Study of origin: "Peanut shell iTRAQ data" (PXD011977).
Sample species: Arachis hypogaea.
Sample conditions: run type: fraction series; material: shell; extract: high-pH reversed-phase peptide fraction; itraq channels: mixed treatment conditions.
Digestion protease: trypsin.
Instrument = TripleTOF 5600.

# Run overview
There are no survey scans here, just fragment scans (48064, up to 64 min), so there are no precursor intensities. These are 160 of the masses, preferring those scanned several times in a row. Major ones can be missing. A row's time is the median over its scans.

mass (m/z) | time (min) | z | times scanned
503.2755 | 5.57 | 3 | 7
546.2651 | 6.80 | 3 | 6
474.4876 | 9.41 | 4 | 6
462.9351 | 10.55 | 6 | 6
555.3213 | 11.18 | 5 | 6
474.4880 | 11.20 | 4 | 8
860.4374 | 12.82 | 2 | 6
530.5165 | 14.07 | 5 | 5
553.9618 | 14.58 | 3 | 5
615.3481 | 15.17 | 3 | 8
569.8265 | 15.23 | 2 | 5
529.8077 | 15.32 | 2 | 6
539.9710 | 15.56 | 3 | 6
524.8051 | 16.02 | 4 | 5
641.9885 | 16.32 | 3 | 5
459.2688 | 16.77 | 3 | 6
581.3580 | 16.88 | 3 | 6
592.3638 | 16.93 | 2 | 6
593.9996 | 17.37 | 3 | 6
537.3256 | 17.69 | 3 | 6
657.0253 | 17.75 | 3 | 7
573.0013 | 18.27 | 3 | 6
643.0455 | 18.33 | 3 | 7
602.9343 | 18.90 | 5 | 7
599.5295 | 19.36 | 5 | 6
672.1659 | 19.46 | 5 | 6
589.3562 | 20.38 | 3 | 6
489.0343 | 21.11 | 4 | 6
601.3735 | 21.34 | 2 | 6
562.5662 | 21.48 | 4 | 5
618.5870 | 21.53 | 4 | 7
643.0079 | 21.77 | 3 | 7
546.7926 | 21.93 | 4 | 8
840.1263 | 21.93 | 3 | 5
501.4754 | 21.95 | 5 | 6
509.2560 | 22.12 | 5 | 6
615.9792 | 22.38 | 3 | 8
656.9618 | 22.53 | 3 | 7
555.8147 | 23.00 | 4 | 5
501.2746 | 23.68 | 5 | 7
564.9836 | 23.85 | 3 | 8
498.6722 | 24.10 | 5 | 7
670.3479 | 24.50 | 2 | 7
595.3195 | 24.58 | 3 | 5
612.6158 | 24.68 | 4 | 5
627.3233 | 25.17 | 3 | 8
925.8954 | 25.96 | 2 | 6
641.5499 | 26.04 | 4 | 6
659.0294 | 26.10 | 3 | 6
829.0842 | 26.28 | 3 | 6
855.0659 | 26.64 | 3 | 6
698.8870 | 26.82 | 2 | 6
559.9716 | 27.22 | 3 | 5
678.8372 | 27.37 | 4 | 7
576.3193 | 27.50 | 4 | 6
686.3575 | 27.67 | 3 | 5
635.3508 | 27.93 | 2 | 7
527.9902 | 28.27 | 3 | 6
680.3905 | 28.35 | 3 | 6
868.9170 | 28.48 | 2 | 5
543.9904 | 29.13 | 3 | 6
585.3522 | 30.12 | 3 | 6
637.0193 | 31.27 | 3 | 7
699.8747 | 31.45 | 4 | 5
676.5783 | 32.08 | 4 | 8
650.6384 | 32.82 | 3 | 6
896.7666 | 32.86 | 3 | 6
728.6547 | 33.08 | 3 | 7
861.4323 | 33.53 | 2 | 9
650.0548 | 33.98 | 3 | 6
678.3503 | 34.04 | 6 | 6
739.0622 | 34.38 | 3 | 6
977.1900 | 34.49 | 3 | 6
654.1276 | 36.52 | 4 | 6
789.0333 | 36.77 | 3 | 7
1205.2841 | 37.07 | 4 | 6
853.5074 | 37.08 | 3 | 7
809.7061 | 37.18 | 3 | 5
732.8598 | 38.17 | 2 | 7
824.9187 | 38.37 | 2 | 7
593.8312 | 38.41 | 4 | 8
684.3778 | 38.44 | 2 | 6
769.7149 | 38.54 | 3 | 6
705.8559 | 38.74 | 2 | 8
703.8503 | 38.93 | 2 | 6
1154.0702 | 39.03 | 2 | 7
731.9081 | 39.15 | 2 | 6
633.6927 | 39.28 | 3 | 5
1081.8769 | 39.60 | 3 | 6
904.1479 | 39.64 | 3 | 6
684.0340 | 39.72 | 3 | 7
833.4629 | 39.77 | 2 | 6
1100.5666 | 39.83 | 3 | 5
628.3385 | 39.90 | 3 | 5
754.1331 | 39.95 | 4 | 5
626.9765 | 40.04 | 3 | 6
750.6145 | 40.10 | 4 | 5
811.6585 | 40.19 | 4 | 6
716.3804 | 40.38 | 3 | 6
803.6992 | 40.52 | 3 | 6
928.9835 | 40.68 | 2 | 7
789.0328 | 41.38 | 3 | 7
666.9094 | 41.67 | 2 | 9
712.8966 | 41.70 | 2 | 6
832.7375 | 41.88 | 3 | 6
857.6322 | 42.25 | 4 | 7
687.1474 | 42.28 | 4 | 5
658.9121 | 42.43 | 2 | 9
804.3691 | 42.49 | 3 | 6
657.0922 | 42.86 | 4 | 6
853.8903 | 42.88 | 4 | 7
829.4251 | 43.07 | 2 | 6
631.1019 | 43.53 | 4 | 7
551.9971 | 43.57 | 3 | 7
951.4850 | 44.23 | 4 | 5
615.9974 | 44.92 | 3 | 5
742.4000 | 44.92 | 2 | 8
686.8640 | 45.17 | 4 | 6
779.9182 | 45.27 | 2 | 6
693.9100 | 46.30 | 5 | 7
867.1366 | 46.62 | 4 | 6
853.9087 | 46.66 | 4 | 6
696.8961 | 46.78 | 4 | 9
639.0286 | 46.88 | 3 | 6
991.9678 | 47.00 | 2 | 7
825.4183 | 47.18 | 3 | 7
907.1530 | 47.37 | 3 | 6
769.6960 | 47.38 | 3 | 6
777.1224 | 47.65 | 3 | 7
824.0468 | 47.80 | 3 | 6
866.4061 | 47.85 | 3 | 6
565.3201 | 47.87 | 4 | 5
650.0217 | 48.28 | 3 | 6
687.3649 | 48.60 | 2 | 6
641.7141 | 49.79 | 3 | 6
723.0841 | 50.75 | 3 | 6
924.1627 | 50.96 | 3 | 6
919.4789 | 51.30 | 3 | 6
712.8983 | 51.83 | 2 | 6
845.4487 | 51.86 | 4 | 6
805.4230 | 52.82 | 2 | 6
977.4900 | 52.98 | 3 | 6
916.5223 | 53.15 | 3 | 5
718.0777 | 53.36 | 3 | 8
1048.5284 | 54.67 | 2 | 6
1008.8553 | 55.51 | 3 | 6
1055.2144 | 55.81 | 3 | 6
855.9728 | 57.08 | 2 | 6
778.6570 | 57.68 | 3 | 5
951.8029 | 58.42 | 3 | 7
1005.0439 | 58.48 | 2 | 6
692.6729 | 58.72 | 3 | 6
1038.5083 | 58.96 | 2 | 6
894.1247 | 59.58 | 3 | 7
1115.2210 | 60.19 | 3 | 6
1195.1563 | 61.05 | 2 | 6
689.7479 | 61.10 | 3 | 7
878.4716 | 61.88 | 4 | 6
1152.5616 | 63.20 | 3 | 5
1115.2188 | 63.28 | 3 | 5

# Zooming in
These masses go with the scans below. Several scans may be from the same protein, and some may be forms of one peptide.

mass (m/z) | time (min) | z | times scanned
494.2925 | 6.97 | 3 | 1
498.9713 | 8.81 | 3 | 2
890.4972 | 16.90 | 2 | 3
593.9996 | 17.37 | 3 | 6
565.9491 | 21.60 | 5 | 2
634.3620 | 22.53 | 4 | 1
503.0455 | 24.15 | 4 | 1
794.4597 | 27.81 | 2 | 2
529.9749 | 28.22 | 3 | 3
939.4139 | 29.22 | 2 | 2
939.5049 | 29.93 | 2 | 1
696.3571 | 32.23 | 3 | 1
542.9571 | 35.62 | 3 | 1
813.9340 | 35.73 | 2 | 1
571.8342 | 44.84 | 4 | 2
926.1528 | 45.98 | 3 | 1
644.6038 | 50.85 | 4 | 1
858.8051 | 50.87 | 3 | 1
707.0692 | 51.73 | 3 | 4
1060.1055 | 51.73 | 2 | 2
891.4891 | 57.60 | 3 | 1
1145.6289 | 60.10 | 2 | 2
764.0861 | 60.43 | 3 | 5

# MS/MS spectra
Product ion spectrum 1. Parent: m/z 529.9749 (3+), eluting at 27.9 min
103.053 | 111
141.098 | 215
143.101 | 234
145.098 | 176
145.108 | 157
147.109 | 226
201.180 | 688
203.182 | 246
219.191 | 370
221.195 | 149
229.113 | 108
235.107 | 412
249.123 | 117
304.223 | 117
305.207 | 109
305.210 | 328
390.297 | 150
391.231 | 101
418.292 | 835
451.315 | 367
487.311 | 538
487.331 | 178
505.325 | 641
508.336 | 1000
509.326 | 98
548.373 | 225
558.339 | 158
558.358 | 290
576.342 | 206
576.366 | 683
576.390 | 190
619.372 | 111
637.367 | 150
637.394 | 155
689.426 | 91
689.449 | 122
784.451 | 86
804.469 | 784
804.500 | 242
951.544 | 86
Assignments: y2 (508.336) | b1 (418.292) | b5 (804.469) | b3 (576.366) | b2 (505.325) | b2-H2O (487.311) | y1 (451.315) | whole tag (305.210) | b3-H2O (558.358) | a3 (548.373) | y3 (637.394) | a1 (390.297) | b4 (689.449) | y3-H2O (619.372) | b6 (951.544) | y4 (784.451)
Proposed peptide: [+304.2054]-LSAIDFEGK[+304.2054]
Confidence: 0.99
From: 2Fe-2S ferredoxin-type domain-containing protein (Ahy_B09g095250, A0A444XE35)

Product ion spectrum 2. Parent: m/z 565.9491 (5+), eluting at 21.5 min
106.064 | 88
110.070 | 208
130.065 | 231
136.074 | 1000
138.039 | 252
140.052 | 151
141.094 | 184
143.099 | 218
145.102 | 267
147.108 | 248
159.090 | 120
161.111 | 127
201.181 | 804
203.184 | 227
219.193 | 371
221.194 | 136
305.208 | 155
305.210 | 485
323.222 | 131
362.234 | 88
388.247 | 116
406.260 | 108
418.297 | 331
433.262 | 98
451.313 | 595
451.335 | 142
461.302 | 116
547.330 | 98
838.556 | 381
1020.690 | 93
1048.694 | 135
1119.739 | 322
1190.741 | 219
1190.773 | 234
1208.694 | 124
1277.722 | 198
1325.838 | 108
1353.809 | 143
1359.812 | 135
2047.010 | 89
Assignments: Imm-Y (136.074) | y1 (451.313) | whole tag (305.210) | b2 (838.556) | b5 (1119.739) | b6 (1190.773) | b7 (1353.809) | b4 (1048.694) | y6 (1359.812) | b1 (406.260) | a7 (1325.838)
Proposed peptide: [+304.2054]-TK[+304.2054]PLAAYIFTNNK[+304.2054]K[+304.2054]
Confidence: 0.99
From: Aldehyde dehydrogenase (Ahy_A07g033729, A0A445C9X6)

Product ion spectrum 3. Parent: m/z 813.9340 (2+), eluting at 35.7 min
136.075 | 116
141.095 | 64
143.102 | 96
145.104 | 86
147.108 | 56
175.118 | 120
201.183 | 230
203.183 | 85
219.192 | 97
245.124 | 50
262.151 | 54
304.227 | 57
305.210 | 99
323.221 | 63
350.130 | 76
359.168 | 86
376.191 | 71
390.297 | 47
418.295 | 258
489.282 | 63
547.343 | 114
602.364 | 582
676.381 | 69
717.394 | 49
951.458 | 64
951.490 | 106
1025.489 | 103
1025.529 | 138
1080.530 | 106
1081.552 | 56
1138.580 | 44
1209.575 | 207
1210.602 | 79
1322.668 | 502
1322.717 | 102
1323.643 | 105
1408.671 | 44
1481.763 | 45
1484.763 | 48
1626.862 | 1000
Assignments: prec (1626.862) | y5 (602.364) | b1 (418.295) | y10 (1209.575) | b6 (1025.529) | y1 (175.118) | b2 (547.343) | y9 (1080.530) | y8 (951.490) | y3-NH3 (359.168) | y3 (376.191) | b3 (676.381) | y4 (489.282) | y2 (262.151) | y2-NH3 (245.124) | y6 (717.394) | a1 (390.297) | b7 (1138.580)
Proposed peptide: [+304.2054]-LEESFDLINSR
Confidence: 0.99
From: Aldehyde dehydrogenase (Ahy_A07g033729, A0A445C9X6)

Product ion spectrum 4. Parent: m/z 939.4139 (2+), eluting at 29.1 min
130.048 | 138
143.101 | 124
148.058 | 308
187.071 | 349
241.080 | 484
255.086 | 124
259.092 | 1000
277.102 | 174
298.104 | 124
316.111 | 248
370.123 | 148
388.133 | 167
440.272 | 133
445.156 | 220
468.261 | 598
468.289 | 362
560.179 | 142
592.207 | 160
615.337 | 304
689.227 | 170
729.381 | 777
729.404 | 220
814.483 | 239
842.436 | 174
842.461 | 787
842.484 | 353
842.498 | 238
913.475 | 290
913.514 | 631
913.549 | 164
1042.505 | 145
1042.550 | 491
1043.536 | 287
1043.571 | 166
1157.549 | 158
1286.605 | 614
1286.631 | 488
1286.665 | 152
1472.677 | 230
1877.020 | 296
Assignments: y2-H2O (259.092) | b4 (842.461) | b3 (729.381) | b5 (913.514) | b6 (1042.550) | b8 (1286.631) | internal EG (187.071) | y1 (148.058) | b2 (615.337) | internal AEN[+0.9840] (316.111) | b10 (1472.677) | internal AEN[+0.9840]E (445.156) | y2 (277.102) | y3-H2O (388.133) | y5 (592.207) | y1-H2O (130.048) | a1 (440.272) | internal AEN[+0.9840]-H2O (298.104)
Proposed peptide: [+304.2054]-YFNIAEN[+0.9840]EGEEEE
Confidence: 0.95
From: Large ribosomal subunit protein eL22 (Ahy_A02g005028, A0A445E5G6)

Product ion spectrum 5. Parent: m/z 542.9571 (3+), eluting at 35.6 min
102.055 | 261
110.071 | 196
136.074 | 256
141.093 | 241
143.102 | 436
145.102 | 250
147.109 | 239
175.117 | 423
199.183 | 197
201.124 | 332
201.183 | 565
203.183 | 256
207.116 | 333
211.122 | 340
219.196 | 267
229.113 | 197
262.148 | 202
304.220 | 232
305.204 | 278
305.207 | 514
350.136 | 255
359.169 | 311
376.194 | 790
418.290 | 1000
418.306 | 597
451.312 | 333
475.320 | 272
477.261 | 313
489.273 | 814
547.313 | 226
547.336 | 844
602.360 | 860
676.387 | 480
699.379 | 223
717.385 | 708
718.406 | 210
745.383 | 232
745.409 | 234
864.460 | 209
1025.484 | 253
The same neutral mass as scan 3, at another charge and at about the same time. The peaks in common include scan 3's b2, b3, y1, y2, y3, y4, y5 and y6.
Assignments: b1 (418.290) | y5 (602.360) | b2 (547.336) | y4 (489.273) | y3 (376.194) | y6 (717.385) | b3 (676.387) | y1 (175.117) | y3-NH3 (359.169) | Imm-E (102.055) | b6 (1025.484) | b4-H2O (745.409) | y6-H2O (699.379) | y7 (864.460) | y2 (262.148)
Proposed peptide: [+304.2054]-LEESFDLINSR
Confidence: 0.99
From: Aldehyde dehydrogenase (Ahy_A07g033729, A0A445C9X6)

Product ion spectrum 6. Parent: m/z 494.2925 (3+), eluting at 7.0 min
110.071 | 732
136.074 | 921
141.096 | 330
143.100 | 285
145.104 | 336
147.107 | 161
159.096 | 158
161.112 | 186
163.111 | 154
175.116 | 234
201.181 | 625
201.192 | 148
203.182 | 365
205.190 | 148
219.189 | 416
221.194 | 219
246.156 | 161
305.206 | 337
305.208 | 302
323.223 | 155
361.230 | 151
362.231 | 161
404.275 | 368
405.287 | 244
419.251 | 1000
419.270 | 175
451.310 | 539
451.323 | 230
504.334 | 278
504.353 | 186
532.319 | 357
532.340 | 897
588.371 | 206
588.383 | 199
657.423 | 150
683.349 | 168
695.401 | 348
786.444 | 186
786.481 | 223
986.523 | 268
Assignments: b1 (419.251) | Imm-Y (136.074) | b2 (532.340) | Imm-H (110.071) | b3 (695.401) | y1 (451.323) | y4 (786.481) | y2 (588.383) | a2 (504.353)
Proposed peptide: [+304.2054]-NLYPTHK[+304.2054]
Confidence: 0.65
From: inositol-phosphate phosphatase (Ahy_A04g021090, A0A445DJC2), if the peptide is right

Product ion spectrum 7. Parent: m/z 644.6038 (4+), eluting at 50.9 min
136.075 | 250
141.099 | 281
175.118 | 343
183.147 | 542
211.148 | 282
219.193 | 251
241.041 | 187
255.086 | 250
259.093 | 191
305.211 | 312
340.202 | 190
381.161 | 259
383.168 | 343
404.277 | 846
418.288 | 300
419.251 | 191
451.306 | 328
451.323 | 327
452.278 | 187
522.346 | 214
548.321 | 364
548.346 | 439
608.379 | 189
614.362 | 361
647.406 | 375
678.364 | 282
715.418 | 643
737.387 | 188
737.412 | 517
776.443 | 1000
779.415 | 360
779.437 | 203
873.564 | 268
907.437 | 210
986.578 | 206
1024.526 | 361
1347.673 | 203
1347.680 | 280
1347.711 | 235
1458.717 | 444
Assignments: b5 (776.443) | b1 (404.277) | y11-NH3 (1458.717) | b4 (647.406) | y1 (175.118) | whole tag (305.211) | y10 (1347.680) | Imm-Y (136.075) | b7 (986.578)
Proposed peptide: [+304.2054]-VSGVELPIQPLETHVFYWR at M+1
Confidence: 0.80
From: FAD dependent oxidoreductase domain-containing protein (Ahy_B08g089678, A0A444XYK1), if the peptide is right

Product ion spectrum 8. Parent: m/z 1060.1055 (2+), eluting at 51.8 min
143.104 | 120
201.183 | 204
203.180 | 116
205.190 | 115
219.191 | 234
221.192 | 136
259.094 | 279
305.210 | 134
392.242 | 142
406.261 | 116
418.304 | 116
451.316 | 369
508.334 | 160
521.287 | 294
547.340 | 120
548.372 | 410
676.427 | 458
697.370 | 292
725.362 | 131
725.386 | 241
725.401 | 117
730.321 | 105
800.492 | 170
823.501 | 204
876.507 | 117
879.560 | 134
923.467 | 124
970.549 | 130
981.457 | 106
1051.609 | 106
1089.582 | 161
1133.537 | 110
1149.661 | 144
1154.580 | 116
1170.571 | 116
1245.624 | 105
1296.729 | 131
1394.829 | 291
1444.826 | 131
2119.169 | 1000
Assignments: y4 (676.427) | y1 (451.316) | b2 (521.287) | y10 (1394.829) | b4 (725.386) | y5 (823.501) | y2 (508.334) | b8 (1149.661) | whole tag (305.210) | b9 (1296.729) | y6 (970.549) | b6 (923.467) | b1 (406.261) | prec-NH3++ (1051.609)
Proposed peptide: [+304.2054]-TDGFPTILFFPAGK[+304.2054]
Confidence: 0.99
From: Protein disulfide-isomerase (Ahy_A03g016881, A0A445E4K7)

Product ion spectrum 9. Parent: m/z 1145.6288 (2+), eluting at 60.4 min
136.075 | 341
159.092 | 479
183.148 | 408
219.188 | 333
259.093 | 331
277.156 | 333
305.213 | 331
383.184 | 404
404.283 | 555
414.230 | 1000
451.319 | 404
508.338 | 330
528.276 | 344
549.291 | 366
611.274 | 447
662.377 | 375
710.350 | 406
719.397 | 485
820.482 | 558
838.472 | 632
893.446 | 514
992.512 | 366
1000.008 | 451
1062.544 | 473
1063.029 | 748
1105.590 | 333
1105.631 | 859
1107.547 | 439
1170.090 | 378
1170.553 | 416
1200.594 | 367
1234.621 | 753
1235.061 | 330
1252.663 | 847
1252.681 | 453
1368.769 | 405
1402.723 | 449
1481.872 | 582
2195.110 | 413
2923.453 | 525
Assignments: y4 (414.230) | b6 (893.446) | b9 (1252.681) | b3 (662.377) | b2 (549.291) | b7 (992.512) | y5 (528.276) | b8 (1105.590) | whole tag (305.213)
Proposed peptide: [+304.2054]-EDLSGSVLFIGQVLNPLAN
Confidence: 0.90
From: Serpin domain-containing protein (Ahy_A01g004462, A0A445EW59)

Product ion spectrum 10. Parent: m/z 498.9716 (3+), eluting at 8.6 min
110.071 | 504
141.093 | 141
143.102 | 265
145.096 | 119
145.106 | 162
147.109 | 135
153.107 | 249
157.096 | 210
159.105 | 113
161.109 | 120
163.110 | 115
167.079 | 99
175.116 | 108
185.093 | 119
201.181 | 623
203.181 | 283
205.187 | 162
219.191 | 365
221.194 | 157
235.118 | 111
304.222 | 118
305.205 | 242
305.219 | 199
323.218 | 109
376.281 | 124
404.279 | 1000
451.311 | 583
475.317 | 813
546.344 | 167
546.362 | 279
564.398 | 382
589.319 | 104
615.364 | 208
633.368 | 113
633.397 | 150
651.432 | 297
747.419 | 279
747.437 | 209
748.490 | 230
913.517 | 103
Assignments: b1 (404.279) | b2 (475.317) | y1 (451.311) | y2 (564.398) | y3 (651.432) | b3 (546.362) | y4 (748.490) | internal PS-CO (157.096) | b5 (747.437) | b4 (633.397) | a1 (376.281) | internal PS (185.093) | b7-H2O (913.517)
Proposed peptide: [+304.2054]-VAASNPSLK[+304.2054]
Confidence: 0.99
From: inositol-phosphate phosphatase (Ahy_A04g021090, A0A445DJC2)

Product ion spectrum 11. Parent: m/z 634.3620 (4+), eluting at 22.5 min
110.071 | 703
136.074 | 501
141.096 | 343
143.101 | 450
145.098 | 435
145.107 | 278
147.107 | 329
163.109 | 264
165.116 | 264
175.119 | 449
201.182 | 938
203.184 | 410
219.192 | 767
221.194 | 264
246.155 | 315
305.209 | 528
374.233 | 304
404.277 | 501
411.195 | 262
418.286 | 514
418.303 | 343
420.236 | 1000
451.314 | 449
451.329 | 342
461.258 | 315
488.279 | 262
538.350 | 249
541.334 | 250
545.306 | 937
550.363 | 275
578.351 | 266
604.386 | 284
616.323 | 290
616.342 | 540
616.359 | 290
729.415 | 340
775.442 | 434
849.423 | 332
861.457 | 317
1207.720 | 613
Assignments: y5 (545.306) | y6 (616.342) | y1 (175.119) | b4 (775.442) | b1 (418.303) | y7 (729.415) | y2 (246.155) | b5++ (604.386) | internal PGQQ (411.195) | y4 (488.279)
Proposed peptide: [+304.2054]-LLEDK[+304.2054]PGQQSTIAGIEAR
Confidence: 0.99
From: Uncharacterized protein (Ahy_B03g064616, A0A444ZZY8)

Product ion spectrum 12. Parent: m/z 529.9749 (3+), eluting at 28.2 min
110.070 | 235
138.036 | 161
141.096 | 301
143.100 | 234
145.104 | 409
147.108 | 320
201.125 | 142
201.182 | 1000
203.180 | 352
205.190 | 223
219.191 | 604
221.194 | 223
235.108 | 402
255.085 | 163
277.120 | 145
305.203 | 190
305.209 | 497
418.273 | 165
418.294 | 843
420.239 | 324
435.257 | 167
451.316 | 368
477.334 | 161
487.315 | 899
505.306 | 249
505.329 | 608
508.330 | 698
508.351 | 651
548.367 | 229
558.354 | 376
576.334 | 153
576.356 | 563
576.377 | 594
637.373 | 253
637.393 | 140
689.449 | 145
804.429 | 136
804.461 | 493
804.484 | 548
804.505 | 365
Same precursor as scan 1 and at about the same time. Shared peaks include that scan's b1, b2, b3, b4, b5, y1 and y2.
Assignments: b2-H2O (487.315) | b1 (418.294) | y2 (508.330) | b2 (505.329) | b3 (576.356) | b5 (804.484) | whole tag (305.209) | b3-H2O (558.354) | y1 (451.316) | y3 (637.373) | a3 (548.367) | a2 (477.334) | b4 (689.449)
Proposed peptide: [+304.2054]-LSAIDFEGK[+304.2054]
Confidence: 0.99
From: 2Fe-2S ferredoxin-type domain-containing protein (Ahy_B09g095250, A0A444XE35)

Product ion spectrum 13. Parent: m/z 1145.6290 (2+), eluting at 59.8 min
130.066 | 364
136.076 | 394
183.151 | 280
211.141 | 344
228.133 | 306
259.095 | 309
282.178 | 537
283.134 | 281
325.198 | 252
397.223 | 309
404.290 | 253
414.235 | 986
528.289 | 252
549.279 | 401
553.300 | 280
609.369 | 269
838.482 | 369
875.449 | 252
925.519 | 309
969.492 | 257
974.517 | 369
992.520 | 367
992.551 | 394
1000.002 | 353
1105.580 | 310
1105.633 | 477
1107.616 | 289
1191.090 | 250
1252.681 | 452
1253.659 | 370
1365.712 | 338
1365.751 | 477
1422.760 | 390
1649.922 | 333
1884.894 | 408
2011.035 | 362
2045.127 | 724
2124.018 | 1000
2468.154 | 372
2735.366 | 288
Same precursor as scan 9. Shared peaks include scan 9's b2, b7, b9 and y4.
Assignments: y4 (414.235) | b10 (1365.751) | b9 (1252.681) | b2 (549.279) | b11 (1422.760) | b7-H2O (974.517) | b7 (992.520) | b13 (1649.922) | y9 (925.519) | b6-H2O (875.449)
Proposed peptide: [+304.2054]-EDLSGSVLFIGQVLNPLAN
Confidence: 0.90
From: Serpin domain-containing protein (Ahy_A01g004462, A0A445EW59)

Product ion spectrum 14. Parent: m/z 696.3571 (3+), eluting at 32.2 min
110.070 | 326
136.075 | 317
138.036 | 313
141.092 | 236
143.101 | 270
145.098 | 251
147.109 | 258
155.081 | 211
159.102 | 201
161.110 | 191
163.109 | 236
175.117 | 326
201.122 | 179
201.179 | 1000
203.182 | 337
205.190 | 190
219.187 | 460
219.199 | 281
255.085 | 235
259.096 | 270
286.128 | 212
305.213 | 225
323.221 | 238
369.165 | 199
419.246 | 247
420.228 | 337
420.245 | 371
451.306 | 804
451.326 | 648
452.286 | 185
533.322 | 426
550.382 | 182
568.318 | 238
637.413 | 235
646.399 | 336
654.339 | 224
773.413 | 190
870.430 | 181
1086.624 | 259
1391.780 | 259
Assignments: y1 (451.326) | y3 (637.413) | whole tag (305.213) | b3 (654.339) | b1 (452.286) | y2 (550.382) | b5-H2O (870.430)
Proposed peptide: [+304.2054]-FDSFSNFDADSVK[+304.2054]
Confidence: 0.90
From: Clathrin light chain (Ahy_B02g061166, A0A445AK76)

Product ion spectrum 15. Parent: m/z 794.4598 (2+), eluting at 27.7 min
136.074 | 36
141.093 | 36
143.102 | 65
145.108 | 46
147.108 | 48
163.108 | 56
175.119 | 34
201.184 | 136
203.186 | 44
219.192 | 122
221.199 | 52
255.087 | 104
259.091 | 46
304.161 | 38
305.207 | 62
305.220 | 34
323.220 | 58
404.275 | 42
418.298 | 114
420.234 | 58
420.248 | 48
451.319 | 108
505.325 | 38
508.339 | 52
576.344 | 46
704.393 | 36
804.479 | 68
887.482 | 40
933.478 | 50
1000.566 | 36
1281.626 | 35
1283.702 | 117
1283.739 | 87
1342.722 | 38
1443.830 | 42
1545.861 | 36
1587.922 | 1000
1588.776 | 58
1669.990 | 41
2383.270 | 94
Same neutral mass as scan 1, at another charge and at about the same time. Recurring here: that scan's b1, b2, b5, y1 and y2.
Assignments: prec (1587.922) | b1 (418.298) | y1 (451.319) | b5 (804.479) | y2 (508.339) | b2 (505.325)
Proposed peptide: [+304.2054]-LSAIDFEGK[+304.2054]
Confidence: 0.90
From: 2Fe-2S ferredoxin-type domain-containing protein (Ahy_B09g095250, A0A444XE35)

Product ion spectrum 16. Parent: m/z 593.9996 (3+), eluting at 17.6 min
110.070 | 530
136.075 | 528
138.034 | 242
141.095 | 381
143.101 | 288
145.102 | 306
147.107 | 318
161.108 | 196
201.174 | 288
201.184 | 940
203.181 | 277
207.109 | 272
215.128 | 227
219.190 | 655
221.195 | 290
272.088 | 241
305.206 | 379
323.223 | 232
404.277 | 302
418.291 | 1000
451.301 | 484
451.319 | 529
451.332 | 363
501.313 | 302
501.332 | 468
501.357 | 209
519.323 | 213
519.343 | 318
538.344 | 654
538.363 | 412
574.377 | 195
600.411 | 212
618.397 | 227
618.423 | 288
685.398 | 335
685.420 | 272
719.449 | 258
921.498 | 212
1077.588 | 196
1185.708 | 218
Assignments: b1 (418.291) | y2 (538.344) | y1 (451.319) | b2-H2O (501.332) | b2 (519.343) | b3 (618.423) | y3 (685.420) | b4 (719.449) | b3-H2O (600.411) | b8-H2O (1077.588)
Proposed peptide: [+304.2054]-ITVTSDSSFSK[+304.2054]
Confidence: 0.99
From: Large ribosomal subunit protein eL22 (Ahy_A02g005028, A0A445E5G6)

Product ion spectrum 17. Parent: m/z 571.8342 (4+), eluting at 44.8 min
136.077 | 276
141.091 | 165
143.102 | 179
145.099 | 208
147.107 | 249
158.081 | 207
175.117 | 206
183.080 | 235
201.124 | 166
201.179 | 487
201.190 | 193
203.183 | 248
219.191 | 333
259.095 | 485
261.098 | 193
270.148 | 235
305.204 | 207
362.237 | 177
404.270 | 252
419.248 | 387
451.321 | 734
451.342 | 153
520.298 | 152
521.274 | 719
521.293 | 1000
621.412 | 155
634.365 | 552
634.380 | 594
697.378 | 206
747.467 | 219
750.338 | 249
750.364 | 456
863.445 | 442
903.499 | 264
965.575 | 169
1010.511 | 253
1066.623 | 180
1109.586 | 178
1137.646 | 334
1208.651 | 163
Assignments: b2 (521.293) | b3 (634.365) | y8 (1137.646) | b6-H2O (903.499) | b4 (747.467) | y1 (175.117) | y7 (1066.623) | y6 (965.575)
Proposed peptide: [+304.2054]-TDLISSLLATEAGTK[+304.2054]R
Confidence: 0.90
From: inositol-phosphate phosphatase (Ahy_A04g021090, A0A445DJC2)

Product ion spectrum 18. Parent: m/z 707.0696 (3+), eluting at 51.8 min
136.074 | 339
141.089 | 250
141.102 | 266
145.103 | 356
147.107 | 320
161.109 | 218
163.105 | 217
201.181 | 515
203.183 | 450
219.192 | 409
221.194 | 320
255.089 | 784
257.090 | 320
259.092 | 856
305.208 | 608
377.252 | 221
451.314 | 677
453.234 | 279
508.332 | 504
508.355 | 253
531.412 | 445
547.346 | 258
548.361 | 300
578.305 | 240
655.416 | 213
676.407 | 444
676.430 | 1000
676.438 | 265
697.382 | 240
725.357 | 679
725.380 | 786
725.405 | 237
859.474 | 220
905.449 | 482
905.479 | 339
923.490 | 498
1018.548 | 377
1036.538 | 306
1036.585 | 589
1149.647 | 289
Same neutral mass as scan 8, at another charge and at about the same time. The peaks in common include scan 8's b4, b8, y1, y2 and y4.
Assignments: y4 (676.430) | b4 (725.380) | y1 (451.314) | y2 (508.332) | b6 (923.490) | b7-H2O (1018.548) | b6-H2O (905.479) | b8 (1149.647) | a4 (697.382) | b3 (578.305)
Proposed peptide: [+304.2054]-TDGFPTILFFPAGK[+304.2054]
Confidence: 0.99
From: Protein disulfide-isomerase (Ahy_A03g016881, A0A445E4K7)

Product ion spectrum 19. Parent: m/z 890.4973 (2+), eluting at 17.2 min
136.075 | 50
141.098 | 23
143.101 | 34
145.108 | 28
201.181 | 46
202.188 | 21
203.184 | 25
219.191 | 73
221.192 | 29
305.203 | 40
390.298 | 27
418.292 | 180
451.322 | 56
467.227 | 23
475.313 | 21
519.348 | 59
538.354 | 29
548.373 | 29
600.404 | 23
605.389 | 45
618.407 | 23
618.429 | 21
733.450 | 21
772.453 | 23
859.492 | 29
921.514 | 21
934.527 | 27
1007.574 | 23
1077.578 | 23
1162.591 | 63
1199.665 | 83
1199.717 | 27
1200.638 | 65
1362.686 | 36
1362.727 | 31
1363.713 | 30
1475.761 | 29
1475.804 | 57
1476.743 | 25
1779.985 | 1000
The same neutral mass as scan 16, in a different charge state and at about the same time. The peaks in common include scan 16's b1, b2, y1 and y2.
Assignments: b1 (418.292) | y8 (1162.591) | b2 (519.348) | y1 (451.322) | y10 (1362.686) | y2 (538.354) | y5 (859.492) | a1 (390.298) | b8-H2O (1077.578) | b3-H2O (600.404) | b3 (618.407) | y4 (772.453) | b6 (921.514)
Proposed peptide: [+304.2054]-ITVTSDSSFSK[+304.2054]
Confidence: 0.99
From: Large ribosomal subunit protein eL22 (Ahy_A02g005028, A0A445E5G6)

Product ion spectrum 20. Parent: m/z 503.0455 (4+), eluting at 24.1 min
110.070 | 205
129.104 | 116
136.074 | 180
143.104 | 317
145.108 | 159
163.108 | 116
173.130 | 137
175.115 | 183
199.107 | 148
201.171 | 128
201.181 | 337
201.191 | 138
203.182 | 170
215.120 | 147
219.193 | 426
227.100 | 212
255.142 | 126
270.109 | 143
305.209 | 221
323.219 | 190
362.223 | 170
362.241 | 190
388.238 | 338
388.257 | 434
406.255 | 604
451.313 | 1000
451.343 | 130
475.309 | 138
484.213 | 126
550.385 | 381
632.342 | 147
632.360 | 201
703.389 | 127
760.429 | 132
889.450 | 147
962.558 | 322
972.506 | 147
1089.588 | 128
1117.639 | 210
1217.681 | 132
Assignments: y1 (451.313) | b1 (406.255) | y2 (550.385) | whole tag (305.209) | b3 (632.360) | b7-H2O (972.506) | b6 (889.450) | b5 (760.429) | b8 (1089.588) | b4 (703.389)
Proposed peptide: [+304.2054]-TPEAGETVSGLLVK[+304.2054]
Confidence: 0.95
From: Cleavage and polyadenylation specificity factor subunit 3-I (Ahy_A07g034539, A0A445CC43)

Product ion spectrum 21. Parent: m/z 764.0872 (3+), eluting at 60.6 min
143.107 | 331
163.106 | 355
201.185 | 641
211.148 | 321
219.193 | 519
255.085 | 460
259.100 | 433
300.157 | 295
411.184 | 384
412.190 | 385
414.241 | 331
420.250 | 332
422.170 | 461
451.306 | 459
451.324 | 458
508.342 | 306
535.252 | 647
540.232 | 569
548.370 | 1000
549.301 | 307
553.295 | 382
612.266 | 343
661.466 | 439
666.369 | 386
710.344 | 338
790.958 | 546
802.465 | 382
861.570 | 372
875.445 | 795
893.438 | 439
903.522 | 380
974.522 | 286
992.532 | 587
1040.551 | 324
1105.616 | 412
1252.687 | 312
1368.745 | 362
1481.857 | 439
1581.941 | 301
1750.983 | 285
Same neutral mass as scan 9, in a different charge state and at about the same time. Recurring here: scan 9's b7, b9 and y4.
Assignments: b6-H2O (875.445) | b7 (992.532) | b8 (1105.616) | y4 (414.241) | b9 (1252.687) | y3-NH3 (300.157) | b7-H2O (974.522)
Proposed peptide: [+304.2054]-EDLSGSVLFIGQVLNPLAN
Confidence: 0.90
From: Serpin domain-containing protein (Ahy_A01g004462, A0A445EW59)

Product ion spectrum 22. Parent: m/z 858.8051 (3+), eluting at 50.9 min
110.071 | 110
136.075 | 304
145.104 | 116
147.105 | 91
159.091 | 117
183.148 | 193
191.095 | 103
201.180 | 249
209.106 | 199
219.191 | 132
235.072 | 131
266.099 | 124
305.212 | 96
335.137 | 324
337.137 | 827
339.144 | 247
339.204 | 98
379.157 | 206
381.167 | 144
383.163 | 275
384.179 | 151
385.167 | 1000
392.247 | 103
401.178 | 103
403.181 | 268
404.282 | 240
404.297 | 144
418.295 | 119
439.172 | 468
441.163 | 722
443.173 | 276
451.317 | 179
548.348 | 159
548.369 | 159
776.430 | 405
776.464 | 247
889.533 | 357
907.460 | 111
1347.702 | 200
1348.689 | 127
Assignments: b6 (889.533) | Imm-Y (136.075) | b1 (404.282) | y10 (1347.702) | Imm-W (159.091) | y6 (907.460) | Imm-H (110.071) | whole tag (305.212)
Proposed peptide: [+304.2054]-VSGVELPIQPLETHVFYWR
Confidence: 0.60
From: FAD dependent oxidoreductase domain-containing protein (Ahy_B08g089678, A0A444XYK1), if the peptide is right

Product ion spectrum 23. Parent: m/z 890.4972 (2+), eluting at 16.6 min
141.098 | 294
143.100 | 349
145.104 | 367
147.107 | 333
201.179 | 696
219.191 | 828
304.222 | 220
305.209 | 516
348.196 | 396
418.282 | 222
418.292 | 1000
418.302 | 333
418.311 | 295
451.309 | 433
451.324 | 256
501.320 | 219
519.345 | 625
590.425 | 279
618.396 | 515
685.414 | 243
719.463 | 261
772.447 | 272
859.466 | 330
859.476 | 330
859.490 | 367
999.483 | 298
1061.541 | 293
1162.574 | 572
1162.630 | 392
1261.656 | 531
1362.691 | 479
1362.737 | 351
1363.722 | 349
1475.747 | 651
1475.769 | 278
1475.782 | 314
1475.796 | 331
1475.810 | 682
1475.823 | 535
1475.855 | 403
The same precursor as scan 19. The peaks in common include that scan's b1, b2, y1, y4, y5, y8 and y10.
Assignments: b1 (418.292) | b2 (519.345) | y8 (1162.574) | y9 (1261.656) | whole tag (305.209) | y10 (1362.691) | y5 (859.476) | y7 (1061.541) | a3 (590.425) | y4 (772.447) | b4 (719.463) | y1 (451.324) | y3 (685.414)
Proposed peptide: [+304.2054]-ITVTSDSSFSK[+304.2054]
Confidence: 0.99
From: Large ribosomal subunit protein eL22 (Ahy_A02g005028, A0A445E5G6)

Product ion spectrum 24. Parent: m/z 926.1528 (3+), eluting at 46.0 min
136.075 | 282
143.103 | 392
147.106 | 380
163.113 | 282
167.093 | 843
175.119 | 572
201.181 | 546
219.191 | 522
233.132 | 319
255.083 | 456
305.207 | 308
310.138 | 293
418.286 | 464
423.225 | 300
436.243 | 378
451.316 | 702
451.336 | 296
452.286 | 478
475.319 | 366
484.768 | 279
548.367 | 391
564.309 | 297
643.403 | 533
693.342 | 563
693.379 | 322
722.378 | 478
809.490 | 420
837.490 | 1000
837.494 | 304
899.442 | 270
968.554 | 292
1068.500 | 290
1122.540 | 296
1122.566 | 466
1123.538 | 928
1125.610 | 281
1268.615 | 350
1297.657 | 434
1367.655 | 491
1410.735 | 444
Assignments: no assignments
Proposed peptide: unidentified

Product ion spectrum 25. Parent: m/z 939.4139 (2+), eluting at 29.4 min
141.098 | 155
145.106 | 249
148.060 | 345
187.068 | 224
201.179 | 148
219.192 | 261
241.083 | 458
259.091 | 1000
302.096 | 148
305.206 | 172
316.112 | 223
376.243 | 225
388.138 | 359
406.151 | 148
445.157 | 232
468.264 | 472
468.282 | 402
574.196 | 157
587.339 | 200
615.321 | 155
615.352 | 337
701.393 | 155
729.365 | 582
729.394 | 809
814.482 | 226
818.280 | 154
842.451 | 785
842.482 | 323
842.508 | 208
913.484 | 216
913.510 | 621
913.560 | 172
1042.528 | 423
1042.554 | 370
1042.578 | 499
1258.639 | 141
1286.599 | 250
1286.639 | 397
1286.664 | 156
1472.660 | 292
Same precursor as scan 4 and at about the same time. Recurring here: that scan's b2, b3, b5, b6, b8 and y1.
Assignments: y2-H2O (259.091) | b3 (729.394) | b5 (913.510) | b1 (468.282) | b8 (1286.639) | b6 (1042.554) | y3-H2O (388.138) | y1 (148.060) | b2 (615.352) | b4 (842.482) | a4 (814.482) | y5-H2O (574.196) | a3 (701.393) | y7-H2O (818.280) | y3 (406.151) | a8 (1258.639)
Proposed peptide: [+304.2054]-YFNIAEN[+0.9840]EGEEEE
Confidence: 0.90
From: Large ribosomal subunit protein eL22 (Ahy_A02g005028, A0A445E5G6)

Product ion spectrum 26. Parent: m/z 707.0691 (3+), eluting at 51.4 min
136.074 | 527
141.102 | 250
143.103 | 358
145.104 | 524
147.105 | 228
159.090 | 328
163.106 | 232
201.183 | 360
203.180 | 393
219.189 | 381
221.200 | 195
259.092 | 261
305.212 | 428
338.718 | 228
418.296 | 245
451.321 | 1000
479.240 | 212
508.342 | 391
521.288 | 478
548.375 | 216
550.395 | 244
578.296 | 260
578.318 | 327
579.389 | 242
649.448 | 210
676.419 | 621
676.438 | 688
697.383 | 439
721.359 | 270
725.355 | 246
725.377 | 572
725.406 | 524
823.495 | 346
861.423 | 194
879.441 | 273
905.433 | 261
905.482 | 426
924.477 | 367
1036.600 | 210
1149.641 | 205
The same precursor as scan 18 and at about the same time. The peaks in common include scan 18's b3, b4, b8, y1, y2 and y4.
Assignments: y1 (451.321) | y4 (676.438) | b4 (725.377) | b2 (521.288) | a4 (697.383) | whole tag (305.212) | b6-H2O (905.482) | y2 (508.342) | y5 (823.495) | b3 (578.318) | y4++ (338.718) | b8 (1149.641)
Proposed peptide: [+304.2054]-TDGFPTILFFPAGK[+304.2054]
Confidence: 0.99
From: Protein disulfide-isomerase (Ahy_A03g016881, A0A445E4K7)

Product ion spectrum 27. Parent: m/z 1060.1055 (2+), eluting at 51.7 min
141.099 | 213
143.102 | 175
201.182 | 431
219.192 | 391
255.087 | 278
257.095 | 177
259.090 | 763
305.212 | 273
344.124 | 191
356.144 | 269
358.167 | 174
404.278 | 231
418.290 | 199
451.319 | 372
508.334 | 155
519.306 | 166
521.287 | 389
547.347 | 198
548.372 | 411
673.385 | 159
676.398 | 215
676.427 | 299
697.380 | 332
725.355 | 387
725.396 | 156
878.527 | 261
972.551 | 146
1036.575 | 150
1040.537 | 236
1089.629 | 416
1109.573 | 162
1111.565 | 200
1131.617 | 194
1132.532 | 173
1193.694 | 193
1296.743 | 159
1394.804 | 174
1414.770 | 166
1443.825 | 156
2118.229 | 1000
Same precursor as scan 8 and at about the same time. The peaks in common include scan 8's b2, y1, y2 and y4.
Assignments: b2 (521.287) | y1 (451.319) | y4 (676.427) | whole tag (305.212) | b8-H2O (1131.617) | y2 (508.334) | b7 (1036.575)
Proposed peptide: [+304.2054]-TDGFPTILFFPAGK[+304.2054]
Confidence: 0.90
From: Protein disulfide-isomerase (Ahy_A03g016881, A0A445E4K7)

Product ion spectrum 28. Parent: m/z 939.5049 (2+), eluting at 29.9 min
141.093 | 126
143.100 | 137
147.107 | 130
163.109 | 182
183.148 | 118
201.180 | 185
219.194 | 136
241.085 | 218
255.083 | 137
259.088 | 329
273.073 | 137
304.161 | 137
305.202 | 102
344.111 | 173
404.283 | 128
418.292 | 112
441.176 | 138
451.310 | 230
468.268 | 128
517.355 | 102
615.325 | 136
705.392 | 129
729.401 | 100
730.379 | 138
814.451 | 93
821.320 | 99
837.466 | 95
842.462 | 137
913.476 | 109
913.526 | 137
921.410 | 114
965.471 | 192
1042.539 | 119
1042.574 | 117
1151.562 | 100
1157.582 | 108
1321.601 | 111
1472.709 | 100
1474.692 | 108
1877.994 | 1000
Assignments: no assignments
Proposed peptide: unassigned

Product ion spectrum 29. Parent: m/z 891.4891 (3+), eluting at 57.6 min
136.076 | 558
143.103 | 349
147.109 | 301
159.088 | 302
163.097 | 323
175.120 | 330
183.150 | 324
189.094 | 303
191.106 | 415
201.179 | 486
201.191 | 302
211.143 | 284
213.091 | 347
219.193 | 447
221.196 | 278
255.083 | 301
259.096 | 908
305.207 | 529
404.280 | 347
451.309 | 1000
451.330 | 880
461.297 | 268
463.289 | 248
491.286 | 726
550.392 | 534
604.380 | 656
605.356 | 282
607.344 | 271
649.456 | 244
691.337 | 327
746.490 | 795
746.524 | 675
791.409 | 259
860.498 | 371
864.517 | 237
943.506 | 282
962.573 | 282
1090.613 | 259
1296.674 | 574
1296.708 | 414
Assignments: y1 (451.309) | b1 (491.286) | b2 (604.380) | b8 (1296.674) | y2 (550.392) | b4 (860.498) | y6 (962.573) | b6-H2O (1090.613) | a1 (463.289) | y3 (649.456)
Proposed peptide: [+304.2054]-WIQQTFMGLVDSSEPVVK[+304.2054]
Confidence: 0.90
From: FAD dependent oxidoreductase domain-containing protein (Ahy_B08g089678, A0A444XYK1)

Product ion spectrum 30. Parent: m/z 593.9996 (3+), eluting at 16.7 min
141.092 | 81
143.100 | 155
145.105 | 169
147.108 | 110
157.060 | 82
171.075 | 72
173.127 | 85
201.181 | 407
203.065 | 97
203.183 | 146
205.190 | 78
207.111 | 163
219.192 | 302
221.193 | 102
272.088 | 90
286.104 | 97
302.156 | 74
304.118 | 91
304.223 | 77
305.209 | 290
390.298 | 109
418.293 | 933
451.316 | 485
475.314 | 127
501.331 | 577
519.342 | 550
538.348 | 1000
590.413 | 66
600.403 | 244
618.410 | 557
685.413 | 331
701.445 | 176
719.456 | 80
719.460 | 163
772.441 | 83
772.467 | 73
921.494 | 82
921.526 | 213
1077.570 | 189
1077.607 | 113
The same precursor as scan 16. Shared peaks include that scan's b1, b2, b3, b4, y1, y2 and y3.
Assignments: y2 (538.348) | b1 (418.293) | b2-H2O (501.331) | b3 (618.410) | b2 (519.342) | y1 (451.316) | y3 (685.413) | whole tag (305.209) | b3-H2O (600.403) | b6 (921.526) | b8-H2O (1077.570) | b4-H2O (701.445) | b4 (719.460) | a1 (390.298) | internal SD (203.065) | y4 (772.441) | a3 (590.413)
Proposed peptide: [+304.2054]-ITVTSDSSFSK[+304.2054]
Confidence: 0.99
From: Large ribosomal subunit protein eL22 (Ahy_A02g005028, A0A445E5G6)

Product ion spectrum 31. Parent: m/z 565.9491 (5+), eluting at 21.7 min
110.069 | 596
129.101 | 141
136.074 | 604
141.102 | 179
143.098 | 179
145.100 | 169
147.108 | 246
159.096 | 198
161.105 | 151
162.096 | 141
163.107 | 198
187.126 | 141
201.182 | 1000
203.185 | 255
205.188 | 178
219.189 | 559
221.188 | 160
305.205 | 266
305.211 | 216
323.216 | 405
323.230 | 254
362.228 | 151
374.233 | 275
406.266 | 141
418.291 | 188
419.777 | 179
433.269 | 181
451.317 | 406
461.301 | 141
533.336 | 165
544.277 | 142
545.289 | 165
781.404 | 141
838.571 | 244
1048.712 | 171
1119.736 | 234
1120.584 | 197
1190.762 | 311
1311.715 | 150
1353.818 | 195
Same precursor as scan 2 and at about the same time. The peaks in common include that scan's b1, b2, b4, b5, b6, b7 and y1.
Assignments: Imm-Y (136.074) | y1 (451.317) | b6 (1190.762) | b2 (838.571) | b5 (1119.736) | whole tag (305.211) | b7 (1353.818) | b2++ (419.777) | b4 (1048.712) | b1 (406.266)
Proposed peptide: [+304.2054]-TK[+304.2054]PLAAYIFTNNK[+304.2054]K[+304.2054]
Confidence: 0.99
From: Aldehyde dehydrogenase (Ahy_A07g033729, A0A445C9X6)

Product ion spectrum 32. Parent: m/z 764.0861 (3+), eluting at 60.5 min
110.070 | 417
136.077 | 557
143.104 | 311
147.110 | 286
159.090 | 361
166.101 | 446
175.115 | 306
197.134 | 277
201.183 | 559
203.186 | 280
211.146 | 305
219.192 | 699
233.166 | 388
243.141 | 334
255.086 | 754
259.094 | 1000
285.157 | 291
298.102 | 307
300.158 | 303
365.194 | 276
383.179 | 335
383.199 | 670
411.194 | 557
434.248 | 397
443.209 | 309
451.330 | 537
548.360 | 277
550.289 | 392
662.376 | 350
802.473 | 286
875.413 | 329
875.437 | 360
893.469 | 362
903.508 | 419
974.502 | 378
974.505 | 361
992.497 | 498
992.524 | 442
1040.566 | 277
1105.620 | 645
Assignments: b8 (1105.620) | b7 (992.524) | b1 (434.248) | b6 (893.469) | b7-H2O (974.505) | b6-H2O (875.437) | b3 (662.376) | y3-NH3 (300.158)
Proposed peptide: [+304.2054]-EDLSGSVLFIGQVLNPLAN
Confidence: 0.90
From: Serpin domain-containing protein (Ahy_A01g004462, A0A445EW59)

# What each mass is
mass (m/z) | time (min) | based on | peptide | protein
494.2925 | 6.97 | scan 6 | [+304.2054]-NLYPTHK[+304.2054] (uncertain) | inositol-phosphate phosphatase (A0A445DJC2), if the peptide is right
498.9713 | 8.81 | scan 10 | [+304.2054]-VAASNPSLK[+304.2054] | inositol-phosphate phosphatase (A0A445DJC2)
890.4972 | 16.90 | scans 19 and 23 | [+304.2054]-ITVTSDSSFSK[+304.2054] | Large ribosomal subunit protein eL22 (A0A445E5G6)
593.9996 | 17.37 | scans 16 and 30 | [+304.2054]-ITVTSDSSFSK[+304.2054] | Large ribosomal subunit protein eL22 (A0A445E5G6)
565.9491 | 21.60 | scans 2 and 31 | [+304.2054]-TK[+304.2054]PLAAYIFTNNK[+304.2054]K[+304.2054] | Aldehyde dehydrogenase (A0A445C9X6)
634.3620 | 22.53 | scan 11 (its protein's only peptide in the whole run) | [+304.2054]-LLEDK[+304.2054]PGQQSTIAGIEAR | Uncharacterized protein (A0A444ZZY8) (rests on one peptide)
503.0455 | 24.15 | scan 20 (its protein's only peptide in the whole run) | [+304.2054]-TPEAGETVSGLLVK[+304.2054] | Cleavage and polyadenylation specificity factor subunit 3-I (A0A445CC43) (rests on one peptide)
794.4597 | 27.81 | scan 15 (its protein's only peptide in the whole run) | [+304.2054]-LSAIDFEGK[+304.2054] | 2Fe-2S ferredoxin-type domain-containing protein (A0A444XE35) (rests on one peptide)
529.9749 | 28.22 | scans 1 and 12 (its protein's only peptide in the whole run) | [+304.2054]-LSAIDFEGK[+304.2054] | 2Fe-2S ferredoxin-type domain-containing protein (A0A444XE35) (rests on one peptide)
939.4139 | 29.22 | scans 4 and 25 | [+304.2054]-YFNIAEN[+0.9840]EGEEEE | Large ribosomal subunit protein eL22 (A0A445E5G6)
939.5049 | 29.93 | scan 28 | unassigned | -
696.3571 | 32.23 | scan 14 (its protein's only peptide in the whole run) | [+304.2054]-FDSFSNFDADSVK[+304.2054] | Clathrin light chain (A0A445AK76) (rests on one peptide)
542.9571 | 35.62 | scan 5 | [+304.2054]-LEESFDLINSR | Aldehyde dehydrogenase (A0A445C9X6)
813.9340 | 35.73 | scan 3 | [+304.2054]-LEESFDLINSR | Aldehyde dehydrogenase (A0A445C9X6)
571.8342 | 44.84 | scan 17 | [+304.2054]-TDLISSLLATEAGTK[+304.2054]R | inositol-phosphate phosphatase (A0A445DJC2)
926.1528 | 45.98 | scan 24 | unassigned | -
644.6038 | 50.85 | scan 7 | [+304.2054]-VSGVELPIQPLETHVFYWR at M+1 (uncertain) | FAD dependent oxidoreductase domain-containing protein (A0A444XYK1), if the peptide is right
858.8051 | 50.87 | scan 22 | [+304.2054]-VSGVELPIQPLETHVFYWR (uncertain) | FAD dependent oxidoreductase domain-containing protein (A0A444XYK1), if the peptide is right
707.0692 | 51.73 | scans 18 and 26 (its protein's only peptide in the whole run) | [+304.2054]-TDGFPTILFFPAGK[+304.2054] | Protein disulfide-isomerase (A0A445E4K7) (rests on one peptide)
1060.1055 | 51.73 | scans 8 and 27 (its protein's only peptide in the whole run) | [+304.2054]-TDGFPTILFFPAGK[+304.2054] | Protein disulfide-isomerase (A0A445E4K7) (rests on one peptide)
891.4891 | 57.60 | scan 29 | [+304.2054]-WIQQTFMGLVDSSEPVVK[+304.2054] | FAD dependent oxidoreductase domain-containing protein (A0A444XYK1)
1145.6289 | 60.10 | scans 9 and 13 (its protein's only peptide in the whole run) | [+304.2054]-EDLSGSVLFIGQVLNPLAN | Serpin domain-containing protein (A0A445EW59) (rests on one peptide)
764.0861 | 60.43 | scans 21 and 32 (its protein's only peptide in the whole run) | [+304.2054]-EDLSGSVLFIGQVLNPLAN | Serpin domain-containing protein (A0A445EW59) (rests on one peptide)

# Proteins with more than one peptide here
- Scans 2, 3, 5 and 31: 2 peptides of Aldehyde dehydrogenase (Ahy_A07g033729, A0A445C9X6). These scans cover residues 364-388 of its 490 residues.
- Scans 4, 16, 19, 23, 25 and 30: 2 peptides of Large ribosomal subunit protein eL22 (Ahy_A02g005028, A0A445E5G6). These scans cover residues 67-77 and 113-125 of its 125 residues.
- Scans 10 and 17: 2 peptides of inositol-phosphate phosphatase (Ahy_A04g021090, A0A445DJC2). These scans cover residues 557-572 and 655-663 of its 674 residues. Scan 6 may belong here too.